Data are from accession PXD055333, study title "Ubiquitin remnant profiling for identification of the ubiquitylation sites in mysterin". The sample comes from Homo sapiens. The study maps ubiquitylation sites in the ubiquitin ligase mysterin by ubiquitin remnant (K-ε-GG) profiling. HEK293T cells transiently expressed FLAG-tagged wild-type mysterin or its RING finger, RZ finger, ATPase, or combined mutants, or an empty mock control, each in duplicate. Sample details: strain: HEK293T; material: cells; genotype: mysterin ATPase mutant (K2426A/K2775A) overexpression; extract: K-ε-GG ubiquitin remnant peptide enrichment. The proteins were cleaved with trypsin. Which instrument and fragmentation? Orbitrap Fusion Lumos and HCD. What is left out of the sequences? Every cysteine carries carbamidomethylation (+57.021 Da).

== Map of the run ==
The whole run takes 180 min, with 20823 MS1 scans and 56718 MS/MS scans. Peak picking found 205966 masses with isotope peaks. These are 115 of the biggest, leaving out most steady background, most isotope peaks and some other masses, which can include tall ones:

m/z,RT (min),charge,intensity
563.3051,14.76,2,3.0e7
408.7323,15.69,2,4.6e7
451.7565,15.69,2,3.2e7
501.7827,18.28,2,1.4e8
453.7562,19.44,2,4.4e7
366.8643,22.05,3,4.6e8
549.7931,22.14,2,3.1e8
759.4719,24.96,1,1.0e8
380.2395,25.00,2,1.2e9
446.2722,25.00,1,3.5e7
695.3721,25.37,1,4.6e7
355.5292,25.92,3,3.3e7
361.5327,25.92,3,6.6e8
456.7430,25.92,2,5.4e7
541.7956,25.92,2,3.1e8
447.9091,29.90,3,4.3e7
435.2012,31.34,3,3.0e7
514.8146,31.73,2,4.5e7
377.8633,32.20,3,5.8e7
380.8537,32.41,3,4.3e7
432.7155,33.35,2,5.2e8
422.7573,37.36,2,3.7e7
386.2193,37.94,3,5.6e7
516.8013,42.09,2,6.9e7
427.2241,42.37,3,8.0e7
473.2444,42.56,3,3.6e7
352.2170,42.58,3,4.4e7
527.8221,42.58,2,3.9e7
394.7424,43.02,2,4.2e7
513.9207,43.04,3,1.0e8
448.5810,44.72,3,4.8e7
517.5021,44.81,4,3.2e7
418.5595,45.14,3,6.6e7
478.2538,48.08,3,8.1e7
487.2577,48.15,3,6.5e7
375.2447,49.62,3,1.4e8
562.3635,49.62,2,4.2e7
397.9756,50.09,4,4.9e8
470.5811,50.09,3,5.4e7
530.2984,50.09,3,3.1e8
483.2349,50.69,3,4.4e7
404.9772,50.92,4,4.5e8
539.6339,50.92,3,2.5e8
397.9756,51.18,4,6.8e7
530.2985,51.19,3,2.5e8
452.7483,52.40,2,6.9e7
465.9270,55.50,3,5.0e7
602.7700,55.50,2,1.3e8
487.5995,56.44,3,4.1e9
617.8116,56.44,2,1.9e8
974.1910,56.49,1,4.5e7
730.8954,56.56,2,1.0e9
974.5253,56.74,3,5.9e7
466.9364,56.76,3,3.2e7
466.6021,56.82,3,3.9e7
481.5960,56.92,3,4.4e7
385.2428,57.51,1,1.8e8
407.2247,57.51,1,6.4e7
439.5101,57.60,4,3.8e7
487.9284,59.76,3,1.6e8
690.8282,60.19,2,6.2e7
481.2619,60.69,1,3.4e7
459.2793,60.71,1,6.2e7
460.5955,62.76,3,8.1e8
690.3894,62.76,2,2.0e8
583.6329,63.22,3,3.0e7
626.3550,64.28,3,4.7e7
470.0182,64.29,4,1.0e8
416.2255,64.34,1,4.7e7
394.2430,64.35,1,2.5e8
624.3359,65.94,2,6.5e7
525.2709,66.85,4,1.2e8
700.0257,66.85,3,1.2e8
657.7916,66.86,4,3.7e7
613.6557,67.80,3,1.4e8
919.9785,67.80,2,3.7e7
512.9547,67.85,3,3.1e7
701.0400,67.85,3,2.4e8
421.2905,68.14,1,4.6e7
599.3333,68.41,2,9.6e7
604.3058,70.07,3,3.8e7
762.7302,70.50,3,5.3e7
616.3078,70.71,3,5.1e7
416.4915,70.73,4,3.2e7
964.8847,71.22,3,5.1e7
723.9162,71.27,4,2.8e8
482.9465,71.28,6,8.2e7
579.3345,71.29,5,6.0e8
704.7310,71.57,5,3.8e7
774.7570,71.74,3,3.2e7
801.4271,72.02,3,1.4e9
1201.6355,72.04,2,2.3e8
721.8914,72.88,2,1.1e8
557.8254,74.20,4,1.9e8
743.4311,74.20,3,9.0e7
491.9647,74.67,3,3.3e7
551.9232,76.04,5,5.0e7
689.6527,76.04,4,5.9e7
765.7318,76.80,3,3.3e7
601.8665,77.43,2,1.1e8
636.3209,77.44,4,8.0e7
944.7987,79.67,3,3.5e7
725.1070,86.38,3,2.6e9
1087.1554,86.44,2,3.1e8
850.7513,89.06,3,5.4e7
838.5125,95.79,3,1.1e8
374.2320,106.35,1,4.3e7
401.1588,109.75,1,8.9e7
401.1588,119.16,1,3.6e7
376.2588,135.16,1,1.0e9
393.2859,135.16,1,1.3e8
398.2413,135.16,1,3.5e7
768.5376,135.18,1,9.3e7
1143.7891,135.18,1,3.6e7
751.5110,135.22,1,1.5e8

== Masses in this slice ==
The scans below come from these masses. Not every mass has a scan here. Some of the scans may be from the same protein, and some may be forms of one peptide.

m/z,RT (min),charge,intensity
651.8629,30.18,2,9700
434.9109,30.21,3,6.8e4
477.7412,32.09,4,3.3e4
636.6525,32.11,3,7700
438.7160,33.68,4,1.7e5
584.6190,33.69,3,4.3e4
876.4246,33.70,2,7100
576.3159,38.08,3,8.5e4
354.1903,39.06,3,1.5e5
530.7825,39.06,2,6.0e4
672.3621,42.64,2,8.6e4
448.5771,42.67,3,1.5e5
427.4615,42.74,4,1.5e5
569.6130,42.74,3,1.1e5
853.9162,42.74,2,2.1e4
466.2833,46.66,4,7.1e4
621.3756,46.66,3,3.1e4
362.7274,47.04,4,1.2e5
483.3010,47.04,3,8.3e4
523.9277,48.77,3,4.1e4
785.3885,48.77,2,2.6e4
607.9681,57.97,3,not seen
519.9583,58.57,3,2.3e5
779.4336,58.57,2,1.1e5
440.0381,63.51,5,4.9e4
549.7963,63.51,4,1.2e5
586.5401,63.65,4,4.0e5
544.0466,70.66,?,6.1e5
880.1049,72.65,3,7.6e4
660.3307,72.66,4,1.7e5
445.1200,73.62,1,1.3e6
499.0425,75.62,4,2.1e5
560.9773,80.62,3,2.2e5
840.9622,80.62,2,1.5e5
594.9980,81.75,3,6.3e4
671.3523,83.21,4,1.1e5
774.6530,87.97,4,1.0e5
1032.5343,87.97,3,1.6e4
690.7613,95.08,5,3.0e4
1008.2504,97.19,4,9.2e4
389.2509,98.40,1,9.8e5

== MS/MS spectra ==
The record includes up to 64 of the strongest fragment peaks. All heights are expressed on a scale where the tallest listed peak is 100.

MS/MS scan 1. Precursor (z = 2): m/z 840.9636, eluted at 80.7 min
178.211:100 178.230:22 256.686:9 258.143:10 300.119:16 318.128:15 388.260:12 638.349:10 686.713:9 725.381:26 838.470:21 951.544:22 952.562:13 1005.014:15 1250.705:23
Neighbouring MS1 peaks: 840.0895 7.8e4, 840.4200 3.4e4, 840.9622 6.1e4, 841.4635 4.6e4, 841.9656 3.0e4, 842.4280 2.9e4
Possible identities: {"STEIGK(+114.04)LLSSYLQK": "high"}
Source protein: Thymidylate kinase (DTYMK, P23919)
Annotation: y2-NH3+ 258.143; b3-H2O+ 300.119; b3+ 318.128; y3+ 388.260; y5+ 638.349; y6+ 725.381; y7+ 838.470; y8+ 951.544; y10+ 1250.705

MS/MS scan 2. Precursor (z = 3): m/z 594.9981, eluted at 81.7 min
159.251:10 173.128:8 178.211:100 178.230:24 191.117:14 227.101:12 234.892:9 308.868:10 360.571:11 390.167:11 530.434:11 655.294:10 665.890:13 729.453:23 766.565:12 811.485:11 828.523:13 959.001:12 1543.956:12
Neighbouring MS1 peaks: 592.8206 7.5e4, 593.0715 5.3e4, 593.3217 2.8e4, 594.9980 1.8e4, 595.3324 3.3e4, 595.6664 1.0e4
Possible identities: {"FASFPEYLVVQIK(+114.04)K": "low", "FASFPEYLVVQIKK(+114.04)": "very low"}
Source protein: Ubiquitin carboxyl-terminal hydrolase 13 (USP13, Q92995), if the peptide is right
Annotation (first sequence): a2+ 191.117; y10++ 665.890; y5+ 729.453; y6+ 828.523

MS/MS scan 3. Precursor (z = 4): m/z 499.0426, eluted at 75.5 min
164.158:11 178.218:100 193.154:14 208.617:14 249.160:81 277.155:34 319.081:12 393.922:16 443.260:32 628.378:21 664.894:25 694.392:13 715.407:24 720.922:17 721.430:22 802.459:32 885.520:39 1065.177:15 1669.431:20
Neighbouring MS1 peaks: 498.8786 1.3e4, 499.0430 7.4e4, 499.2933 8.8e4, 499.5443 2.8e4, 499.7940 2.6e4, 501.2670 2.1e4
Possible identities: {"IYLYLTK(+114.04)VGISPDKLR": "fairly high"}
Source protein: Glycine--tRNA ligase (GARS1, P41250)
Annotation: a2+ 249.160; b2+ 277.155; y8++ 443.260; y5+ 628.378; y6+ 715.407; y12++ 720.922; y12++ isotope 721.430; y13++ 802.459; y8+ 885.520

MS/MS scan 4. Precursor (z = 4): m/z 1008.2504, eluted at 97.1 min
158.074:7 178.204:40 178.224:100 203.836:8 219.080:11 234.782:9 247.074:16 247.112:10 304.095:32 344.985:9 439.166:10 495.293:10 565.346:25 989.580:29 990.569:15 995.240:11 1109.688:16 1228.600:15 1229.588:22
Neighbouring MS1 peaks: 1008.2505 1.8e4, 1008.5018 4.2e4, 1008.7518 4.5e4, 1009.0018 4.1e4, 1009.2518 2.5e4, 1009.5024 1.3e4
Possible identities: {"DMGYPLAVK(+114.04)LGTITPDGADVYSFQEEEPVLDPHLAK": "low"}
Source protein: Ubiquitin carboxyl-terminal hydrolase 13 (USP13, Q92995), if the peptide is right
Annotation: a2+ 219.080; b2+ 247.074; b3+ 304.095; y9++ 495.293; y5+ 565.346; y9+ 989.580; y22++ 1228.600

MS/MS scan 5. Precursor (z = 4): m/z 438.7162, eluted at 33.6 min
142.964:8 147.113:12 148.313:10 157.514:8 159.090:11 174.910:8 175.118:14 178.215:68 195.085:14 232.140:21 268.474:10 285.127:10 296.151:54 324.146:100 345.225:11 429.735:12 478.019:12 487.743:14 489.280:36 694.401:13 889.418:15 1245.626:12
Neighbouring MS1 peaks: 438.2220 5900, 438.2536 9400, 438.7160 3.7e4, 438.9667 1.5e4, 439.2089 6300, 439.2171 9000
Possible identities: {"HGVSHK(+114.04)VDDSSGSIGR": "fairly high"}
Source protein: Glycine--tRNA ligase (GARS1, P41250)
Annotation: y1+ 175.118; b2+ 195.085; y2+ 232.140; y3+ 345.225; b8++ 487.743; y5+ 489.280

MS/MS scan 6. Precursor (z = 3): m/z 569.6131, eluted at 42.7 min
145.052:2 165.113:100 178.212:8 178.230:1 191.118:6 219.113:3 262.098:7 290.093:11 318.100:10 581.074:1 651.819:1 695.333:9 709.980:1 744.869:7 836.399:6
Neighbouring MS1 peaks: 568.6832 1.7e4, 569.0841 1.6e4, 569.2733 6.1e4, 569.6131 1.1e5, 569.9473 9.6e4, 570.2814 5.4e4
Possible identities: {"AFVSK(+114.04)SHPEFSSNR": "fairly high"}
Source protein: Ubiquitin carboxyl-terminal hydrolase 13 (USP13, Q92995)
Annotation: a2+ 191.118; b2+ 219.113; y10++ 651.819; y11++ 695.333; y12++ 744.869; y7+ 836.399

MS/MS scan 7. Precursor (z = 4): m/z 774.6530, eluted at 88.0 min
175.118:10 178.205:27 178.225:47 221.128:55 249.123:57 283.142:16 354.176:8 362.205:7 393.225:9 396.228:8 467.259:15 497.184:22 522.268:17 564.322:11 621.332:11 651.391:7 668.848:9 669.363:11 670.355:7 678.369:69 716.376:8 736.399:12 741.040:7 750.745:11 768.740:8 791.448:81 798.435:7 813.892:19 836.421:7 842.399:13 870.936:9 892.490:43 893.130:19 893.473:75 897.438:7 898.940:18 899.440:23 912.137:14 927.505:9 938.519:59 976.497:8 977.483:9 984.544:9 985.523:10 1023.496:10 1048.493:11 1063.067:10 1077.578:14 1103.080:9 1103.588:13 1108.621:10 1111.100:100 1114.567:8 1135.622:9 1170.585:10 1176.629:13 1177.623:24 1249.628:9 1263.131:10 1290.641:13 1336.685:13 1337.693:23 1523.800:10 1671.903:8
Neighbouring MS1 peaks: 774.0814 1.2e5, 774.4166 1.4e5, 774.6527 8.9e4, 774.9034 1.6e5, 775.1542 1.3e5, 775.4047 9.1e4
Possible identities: {"TFIGPGGNMPGYLRPETAQGIFLNFK(+114.04)R": "fairly high"}
Source protein: Glycine--tRNA ligase (GARS1, P41250)
Annotation: y1+ 175.118; a2+ 221.128; b2+ 249.123; b3+ 362.205; y5++ 396.228; int FLNF 522.268; y3+ 564.322; y4+ 678.369; y5+ 791.448; y23+++ 893.130; y24+++ 912.137; y6+ 938.519; y8+ 1108.621; y18++ 1111.100; y19++ 1176.629; y22++ 1290.641

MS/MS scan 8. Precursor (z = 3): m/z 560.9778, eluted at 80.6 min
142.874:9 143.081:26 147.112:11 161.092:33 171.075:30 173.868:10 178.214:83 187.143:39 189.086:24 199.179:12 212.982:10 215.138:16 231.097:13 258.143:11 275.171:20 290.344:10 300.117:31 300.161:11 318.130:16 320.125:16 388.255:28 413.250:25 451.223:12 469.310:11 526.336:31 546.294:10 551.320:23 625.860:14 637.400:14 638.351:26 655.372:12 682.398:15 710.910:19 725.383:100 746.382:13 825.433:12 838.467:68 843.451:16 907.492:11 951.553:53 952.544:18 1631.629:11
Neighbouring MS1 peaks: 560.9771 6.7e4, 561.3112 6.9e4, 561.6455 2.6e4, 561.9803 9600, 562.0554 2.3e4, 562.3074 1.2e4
Same neutral mass as scan 1, at another charge and at about the same time. Shared peaks include that scan's b3+, y3+, y5+, y6+, y7+ and y8+.
Possible identities: {"STEIGK(+114.04)LLSSYLQK": "high"}
Source protein: Thymidylate kinase (DTYMK, P23919)
Annotation: y1+ 147.112; a2+ 161.092; b2-H2O+ 171.075; b2+ 189.086; int TE 231.097; y2-NH3+ 258.143; y2+ 275.171; b3-H2O+ 300.117; b3+ 318.130; y3+ 388.255; int IGK(+114.04) 413.250; int K(+114.04)LL 469.310; int IGK(+114.04)L 526.336; y4+ 551.320; y10++ 625.860; y5+ 638.351; y11++ 682.398; y6+ 725.383; b7-H2O+ 825.433; y7+ 838.467; b7+ 843.451; y8+ 951.553

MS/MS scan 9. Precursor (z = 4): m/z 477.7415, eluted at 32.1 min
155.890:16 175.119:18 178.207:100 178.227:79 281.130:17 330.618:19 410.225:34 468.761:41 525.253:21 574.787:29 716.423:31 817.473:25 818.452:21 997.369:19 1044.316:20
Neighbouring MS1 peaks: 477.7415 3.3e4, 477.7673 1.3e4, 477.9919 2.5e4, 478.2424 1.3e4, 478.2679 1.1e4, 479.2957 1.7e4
Possible identities: {"HGVSHK(+114.04)VDDSSGSIGRR": "fairly high"}
Source protein: Glycine--tRNA ligase (GARS1, P41250)
Annotation: y1+ 175.119; y8++ 410.225; y10++ 525.253; y11++ 574.787

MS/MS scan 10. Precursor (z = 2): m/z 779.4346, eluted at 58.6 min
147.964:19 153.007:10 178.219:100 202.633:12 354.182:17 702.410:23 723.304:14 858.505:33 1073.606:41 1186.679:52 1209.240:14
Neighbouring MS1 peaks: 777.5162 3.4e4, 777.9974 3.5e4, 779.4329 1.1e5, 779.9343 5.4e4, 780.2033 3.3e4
Possible identities: {"EK(+114.04)LSQGVTLVVDR": "fairly high"}
Source protein: Thymidylate kinase (DTYMK, P23919)
Annotation: b2-H2O+ 354.182; y6+ 702.410; y8+ 858.505; y10+ 1073.606; y11+ 1186.679

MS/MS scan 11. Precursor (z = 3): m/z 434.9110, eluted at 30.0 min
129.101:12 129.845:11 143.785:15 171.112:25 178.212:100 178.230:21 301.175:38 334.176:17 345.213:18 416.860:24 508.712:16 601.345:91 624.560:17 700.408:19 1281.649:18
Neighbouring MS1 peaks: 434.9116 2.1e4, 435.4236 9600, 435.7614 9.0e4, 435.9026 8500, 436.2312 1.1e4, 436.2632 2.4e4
Possible identities: {"LGLLM(+15.99)GTGAQGLR": "fairly high"}
Source protein: Anaphase-promoting complex subunit 2 (ANAPC2, Q9UJX6)
Annotation: b2+ 171.112; y6++ 301.175; b6+ 601.345

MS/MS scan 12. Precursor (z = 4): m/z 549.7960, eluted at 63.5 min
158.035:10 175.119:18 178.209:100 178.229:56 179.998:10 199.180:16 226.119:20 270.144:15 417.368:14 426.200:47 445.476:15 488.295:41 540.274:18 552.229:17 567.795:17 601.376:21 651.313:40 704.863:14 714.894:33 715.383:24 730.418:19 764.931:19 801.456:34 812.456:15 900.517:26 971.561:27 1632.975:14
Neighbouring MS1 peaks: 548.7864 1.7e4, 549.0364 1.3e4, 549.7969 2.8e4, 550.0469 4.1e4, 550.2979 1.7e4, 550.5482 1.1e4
Possible identities: {"EDKAPQVDVDKAVAELK(+114.04)AR": "fairly high"}
Source protein: Glycine--tRNA ligase (GARS1, P41250)
Annotation: y1+ 175.119; int PQ 226.119; b4-H2O+ 426.200; y3+ 488.295; y4+ 601.376; b6-H2O+ 651.313; y12++ 714.894; y5+ 730.418; y6+ 801.456; y7+ 900.517; y8+ 971.561

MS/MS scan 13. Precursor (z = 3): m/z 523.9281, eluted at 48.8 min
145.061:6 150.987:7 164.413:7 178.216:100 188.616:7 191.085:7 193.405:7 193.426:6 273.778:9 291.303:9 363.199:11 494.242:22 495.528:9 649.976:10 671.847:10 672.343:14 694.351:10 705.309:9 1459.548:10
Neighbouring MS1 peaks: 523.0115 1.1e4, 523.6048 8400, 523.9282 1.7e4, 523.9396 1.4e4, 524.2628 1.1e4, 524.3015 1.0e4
Possible identities: {"ASEK(+114.04)FAQTVMTSR": "fairly high"}
Source protein: Interleukin-1 receptor-associated kinase 4 (IRAK4, Q9NWZ3)
Annotation: y3+ 363.199; y4+ 494.242; y6+ 694.351

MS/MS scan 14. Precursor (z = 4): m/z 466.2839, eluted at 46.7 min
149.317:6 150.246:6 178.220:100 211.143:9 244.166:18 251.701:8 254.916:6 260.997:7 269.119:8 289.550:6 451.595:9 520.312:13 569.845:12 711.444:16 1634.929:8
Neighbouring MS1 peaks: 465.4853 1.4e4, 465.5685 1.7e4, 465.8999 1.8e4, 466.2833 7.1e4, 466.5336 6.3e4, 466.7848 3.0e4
Possible identities: {"ATK(+114.04)VPLVAEKPLKEPK": "fairly high"}
Source protein: Glycine--tRNA ligase (GARS1, P41250)
Annotation: y2+ 244.166; y9++ 520.312; y10++ 569.845; y6+ 711.444

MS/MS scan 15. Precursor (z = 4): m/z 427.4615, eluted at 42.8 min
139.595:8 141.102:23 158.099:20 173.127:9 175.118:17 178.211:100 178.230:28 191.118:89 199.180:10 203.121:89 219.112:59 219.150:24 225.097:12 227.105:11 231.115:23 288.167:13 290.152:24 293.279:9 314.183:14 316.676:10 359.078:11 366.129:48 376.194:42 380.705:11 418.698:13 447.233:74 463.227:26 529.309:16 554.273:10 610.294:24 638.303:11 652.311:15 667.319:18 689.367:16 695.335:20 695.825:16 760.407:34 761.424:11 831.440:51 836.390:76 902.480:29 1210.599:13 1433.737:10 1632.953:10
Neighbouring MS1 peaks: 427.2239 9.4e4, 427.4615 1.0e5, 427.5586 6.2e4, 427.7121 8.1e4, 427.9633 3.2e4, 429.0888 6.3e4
The same neutral mass as scan 6, in a different charge state and at about the same time. Recurring here: that scan's b2+, y7+ and y11++.
Possible identities: {"AFVSK(+114.04)SHPEFSSNR": "high"}
Source protein: Ubiquitin carboxyl-terminal hydrolase 13 (USP13, Q92995)
Annotation: y1+ 175.118; a2+ 191.118; b2+ 219.112; y3+ 376.194; y7++ 418.698; y4+ 463.227; y5+ 610.294; y11++ 695.335; y7+ 836.390

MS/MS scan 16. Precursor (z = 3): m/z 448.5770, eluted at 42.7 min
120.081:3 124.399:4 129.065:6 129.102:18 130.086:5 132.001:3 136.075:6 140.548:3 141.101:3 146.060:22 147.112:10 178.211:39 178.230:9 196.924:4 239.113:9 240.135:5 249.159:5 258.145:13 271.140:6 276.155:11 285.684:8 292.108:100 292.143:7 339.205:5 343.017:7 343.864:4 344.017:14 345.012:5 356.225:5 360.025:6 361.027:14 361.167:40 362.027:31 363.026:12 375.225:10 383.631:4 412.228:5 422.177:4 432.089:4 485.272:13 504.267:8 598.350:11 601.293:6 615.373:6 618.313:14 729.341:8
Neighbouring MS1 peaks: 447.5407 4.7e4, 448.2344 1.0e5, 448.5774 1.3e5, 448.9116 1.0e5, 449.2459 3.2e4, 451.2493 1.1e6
Possible identities: {"LK(+114.04)ELQNEVEK": "high"}
Source protein: Polyadenylate-binding protein 2 (PABPN1, Q86U42) (or a close relative)
Annotation: y1-H2O+ 129.102; y1-NH3+ 130.086; y1+ 147.112; y2-H2O+ 258.145; y2+ 276.155; b2-NH3+ 339.205; b2+ 356.225; y3+ 375.225; b3+ 485.272; y4+ 504.267; b4+ 598.350; y5-NH3+ 601.293; y5+ 618.313; y6-NH3+ 729.341

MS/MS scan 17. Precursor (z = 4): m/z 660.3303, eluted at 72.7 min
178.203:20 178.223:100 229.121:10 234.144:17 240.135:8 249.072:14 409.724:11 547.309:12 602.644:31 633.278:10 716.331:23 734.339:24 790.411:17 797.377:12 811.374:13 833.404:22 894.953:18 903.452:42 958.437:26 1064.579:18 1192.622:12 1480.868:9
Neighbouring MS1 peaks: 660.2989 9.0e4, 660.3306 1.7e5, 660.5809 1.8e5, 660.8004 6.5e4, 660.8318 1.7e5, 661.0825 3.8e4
Possible identities: {"EKEEFAVPENSSVQQFK(+114.04)EAISK": "fairly high"}
Source protein: Ubiquilin-2 (UBQLN2, Q9UHD9)
Annotation: y2+ 234.144; b2-H2O+ 240.135; y5+ 547.309; y15+++ 602.644; b6-H2O+ 716.331; b6+ 734.339; y13++ 790.411; b7+ 833.404; y15-NH3++ 894.953; y15++ 903.452; y8+ 1064.579; y9+ 1192.622

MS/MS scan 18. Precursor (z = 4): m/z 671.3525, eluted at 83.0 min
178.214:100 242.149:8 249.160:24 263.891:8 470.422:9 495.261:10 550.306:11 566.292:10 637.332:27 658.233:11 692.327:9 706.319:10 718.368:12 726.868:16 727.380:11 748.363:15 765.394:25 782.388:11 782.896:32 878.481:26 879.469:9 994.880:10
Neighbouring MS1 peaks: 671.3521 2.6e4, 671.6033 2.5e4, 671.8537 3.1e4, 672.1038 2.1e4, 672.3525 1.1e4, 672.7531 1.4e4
Possible identities: {"LYGFK(+114.04)IHPMAYQLQLQAASNFK": "fairly high"}
Source protein: Casein kinase II subunit beta (CSNK2B, P67870)
Annotation: a2+ 249.160; y4+ 495.261; y5+ 566.292; y6+ 637.332; b11++ 718.368; y7-NH3+ 748.363; y7+ 765.394; b12++ 782.388; y8+ 878.481

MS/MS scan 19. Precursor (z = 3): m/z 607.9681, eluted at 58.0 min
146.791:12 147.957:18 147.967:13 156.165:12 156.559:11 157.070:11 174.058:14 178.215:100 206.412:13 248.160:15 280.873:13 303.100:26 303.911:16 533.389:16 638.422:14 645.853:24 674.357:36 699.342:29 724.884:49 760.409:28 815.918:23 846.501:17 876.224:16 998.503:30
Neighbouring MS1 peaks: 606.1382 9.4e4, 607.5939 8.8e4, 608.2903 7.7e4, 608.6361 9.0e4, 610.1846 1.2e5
Possible identities: {"(+42.01)-MEATGTDEVDKLK(+114.04)TK": "low", "(+42.01)-MEATGTDEVDK(+114.04)LKTK": "low"}
Source protein: Cysteine protease ATG4C (ATG4C, Q96DT6)
Annotation (first sequence): b1+ 174.058; y2+ 248.160; b2+ 303.100; y10++ 645.853; y11++ 674.357; y12++ 724.884; y14-H2O++ 815.918; y6+ 846.501

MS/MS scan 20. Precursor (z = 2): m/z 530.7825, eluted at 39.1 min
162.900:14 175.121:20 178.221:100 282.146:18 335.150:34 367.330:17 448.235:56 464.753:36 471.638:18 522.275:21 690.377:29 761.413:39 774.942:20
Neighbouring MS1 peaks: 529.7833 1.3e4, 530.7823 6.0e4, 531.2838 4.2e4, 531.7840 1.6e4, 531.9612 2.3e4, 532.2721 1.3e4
Possible identities: {"EGLAK(+114.04)ICR": "high"}
Source protein: Pyridoxal-dependent decarboxylase domain-containing protein 1 (PDXDC1, Q6P996) (or a close relative)
Annotation: y1+ 175.121; b3-H2O+ 282.146; y2+ 335.150; y3+ 448.235; precursor-NH3++ 522.275; y4+ 690.377; y5+ 761.413

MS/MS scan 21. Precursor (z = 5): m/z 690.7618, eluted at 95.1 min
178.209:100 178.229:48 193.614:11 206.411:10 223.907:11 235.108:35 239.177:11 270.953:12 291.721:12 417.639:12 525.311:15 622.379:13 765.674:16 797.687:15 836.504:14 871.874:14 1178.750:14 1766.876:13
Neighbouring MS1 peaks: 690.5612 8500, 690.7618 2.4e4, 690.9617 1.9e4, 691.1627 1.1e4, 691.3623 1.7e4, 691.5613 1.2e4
Possible identities: unknown

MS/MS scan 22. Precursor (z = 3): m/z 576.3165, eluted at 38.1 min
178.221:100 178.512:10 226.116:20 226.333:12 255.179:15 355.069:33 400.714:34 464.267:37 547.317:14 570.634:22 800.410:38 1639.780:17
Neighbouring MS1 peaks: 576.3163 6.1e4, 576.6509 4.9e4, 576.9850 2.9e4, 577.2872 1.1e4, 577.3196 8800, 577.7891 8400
Possible identities: {"K(+114.04)LKEDKAPQVDVDK": "very low", "KLKEDK(+114.04)APQVDVDK": "very low", "KLK(+114.04)EDKAPQVDVDK": "very low"}
Source protein: Glycine--tRNA ligase (GARS1, P41250), if the peptide is right
Annotation (first sequence): y7++ 400.714; b7++ 464.267; precursor-NH3+++ 570.634; y7+ 800.410

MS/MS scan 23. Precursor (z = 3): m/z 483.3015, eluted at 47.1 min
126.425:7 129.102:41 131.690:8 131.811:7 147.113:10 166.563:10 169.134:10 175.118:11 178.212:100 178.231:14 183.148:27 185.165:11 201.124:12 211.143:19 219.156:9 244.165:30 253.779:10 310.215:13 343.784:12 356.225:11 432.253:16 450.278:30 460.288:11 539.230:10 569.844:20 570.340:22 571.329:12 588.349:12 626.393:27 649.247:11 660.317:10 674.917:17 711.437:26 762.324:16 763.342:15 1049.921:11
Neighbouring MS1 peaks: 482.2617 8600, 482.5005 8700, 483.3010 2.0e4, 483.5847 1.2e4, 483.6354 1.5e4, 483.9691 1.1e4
Against scan 14, this peptide measures about 414.22 Da lighter. Recurring here: that scan's y2+, y6+ and y10++.
Possible identities: {"VPLVAEKPLKEPK": "high"}
Source protein: Glycine--tRNA ligase (GARS1, P41250)
Annotation: y1-H2O+ 129.102; y1+ 147.113; a2+ 169.134; y2+ 244.165; b3+ 310.215; y6++ 356.225; y12+++ 450.278; y10++ 569.844; y11++ 626.393; y12++ 674.917; y6+ 711.437

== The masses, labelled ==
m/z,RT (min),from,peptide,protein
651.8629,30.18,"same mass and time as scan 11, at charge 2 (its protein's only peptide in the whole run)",LGLLM(+15.99)GTGAQGLR,ANAPC2 (rests on one peptide)
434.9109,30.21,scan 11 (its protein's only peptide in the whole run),LGLLM(+15.99)GTGAQGLR,ANAPC2 (rests on one peptide)
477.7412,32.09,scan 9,HGVSHK(+114.04)VDDSSGSIGRR,GARS1
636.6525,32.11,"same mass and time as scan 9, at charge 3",HGVSHK(+114.04)VDDSSGSIGRR,GARS1
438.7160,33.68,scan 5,HGVSHK(+114.04)VDDSSGSIGR,GARS1
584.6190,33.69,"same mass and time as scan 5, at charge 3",HGVSHK(+114.04)VDDSSGSIGR,GARS1
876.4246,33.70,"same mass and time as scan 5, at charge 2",HGVSHK(+114.04)VDDSSGSIGR,GARS1
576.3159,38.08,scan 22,K(+114.04)LKEDKAPQVDVDK (only a guess),"GARS1, if the peptide is right"
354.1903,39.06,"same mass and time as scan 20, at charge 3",EGLAK(+114.04)ICR,PDXDC1 (or a close relative)
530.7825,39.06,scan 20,EGLAK(+114.04)ICR,PDXDC1 (or a close relative)
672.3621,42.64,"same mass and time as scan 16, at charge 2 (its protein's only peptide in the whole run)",LK(+114.04)ELQNEVEK,PABPN1 (or a close relative) (rests on one peptide)
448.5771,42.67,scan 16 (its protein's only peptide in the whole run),LK(+114.04)ELQNEVEK,PABPN1 (or a close relative) (rests on one peptide)
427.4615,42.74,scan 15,AFVSK(+114.04)SHPEFSSNR,USP13
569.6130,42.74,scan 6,AFVSK(+114.04)SHPEFSSNR,USP13
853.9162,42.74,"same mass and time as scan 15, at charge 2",AFVSK(+114.04)SHPEFSSNR,USP13
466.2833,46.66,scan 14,ATK(+114.04)VPLVAEKPLKEPK,GARS1
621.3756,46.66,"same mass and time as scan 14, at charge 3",ATK(+114.04)VPLVAEKPLKEPK,GARS1
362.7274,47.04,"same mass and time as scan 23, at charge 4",VPLVAEKPLKEPK,GARS1
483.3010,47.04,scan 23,VPLVAEKPLKEPK,GARS1
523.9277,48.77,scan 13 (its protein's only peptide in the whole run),ASEK(+114.04)FAQTVMTSR,IRAK4 (rests on one peptide)
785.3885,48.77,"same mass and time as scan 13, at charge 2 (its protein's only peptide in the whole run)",ASEK(+114.04)FAQTVMTSR,IRAK4 (rests on one peptide)
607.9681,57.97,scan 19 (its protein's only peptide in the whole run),(+42.01)-MEATGTDEVDKLK(+114.04)TK (site uncertain),ATG4C (rests on one peptide)
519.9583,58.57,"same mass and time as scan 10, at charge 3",EK(+114.04)LSQGVTLVVDR,DTYMK
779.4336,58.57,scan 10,EK(+114.04)LSQGVTLVVDR,DTYMK
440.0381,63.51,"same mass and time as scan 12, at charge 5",EDKAPQVDVDKAVAELK(+114.04)AR,GARS1
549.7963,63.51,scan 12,EDKAPQVDVDKAVAELK(+114.04)AR,GARS1
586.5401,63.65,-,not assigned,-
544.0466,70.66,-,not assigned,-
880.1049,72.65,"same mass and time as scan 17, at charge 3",EKEEFAVPENSSVQQFK(+114.04)EAISK,UBQLN2
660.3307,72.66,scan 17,EKEEFAVPENSSVQQFK(+114.04)EAISK,UBQLN2
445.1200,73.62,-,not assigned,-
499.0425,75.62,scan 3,IYLYLTK(+114.04)VGISPDKLR,GARS1
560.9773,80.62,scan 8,STEIGK(+114.04)LLSSYLQK,DTYMK
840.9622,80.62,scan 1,STEIGK(+114.04)LLSSYLQK,DTYMK
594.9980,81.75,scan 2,FASFPEYLVVQIK(+114.04)K (only a guess),"USP13, if the peptide is right"
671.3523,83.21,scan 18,LYGFK(+114.04)IHPMAYQLQLQAASNFK,CSNK2B
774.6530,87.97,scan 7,TFIGPGGNMPGYLRPETAQGIFLNFK(+114.04)R,GARS1
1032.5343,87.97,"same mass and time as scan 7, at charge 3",TFIGPGGNMPGYLRPETAQGIFLNFK(+114.04)R,GARS1
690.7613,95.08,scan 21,not assigned,-
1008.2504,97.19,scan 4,DMGYPLAVK(+114.04)LGTITPDGADVYSFQEEEPVLDPHLAK (uncertain),"USP13, if the peptide is right"
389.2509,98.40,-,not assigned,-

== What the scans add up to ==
- Scans 1, 8 and 10: 2 peptides of Thymidylate kinase (DTYMK, P23919). These scans cover residues 46-59 and 85-97 of its 212 residues.
- Scans 3, 5, 7, 9, 12, 14 and 23: 7 peptides of Glycine--tRNA ligase (GARS1, P41250). These scans cover residues 83-101, 284-310, 413-428, 475-490 and 641-657 of its 739 residues. Scan 22 may belong here too.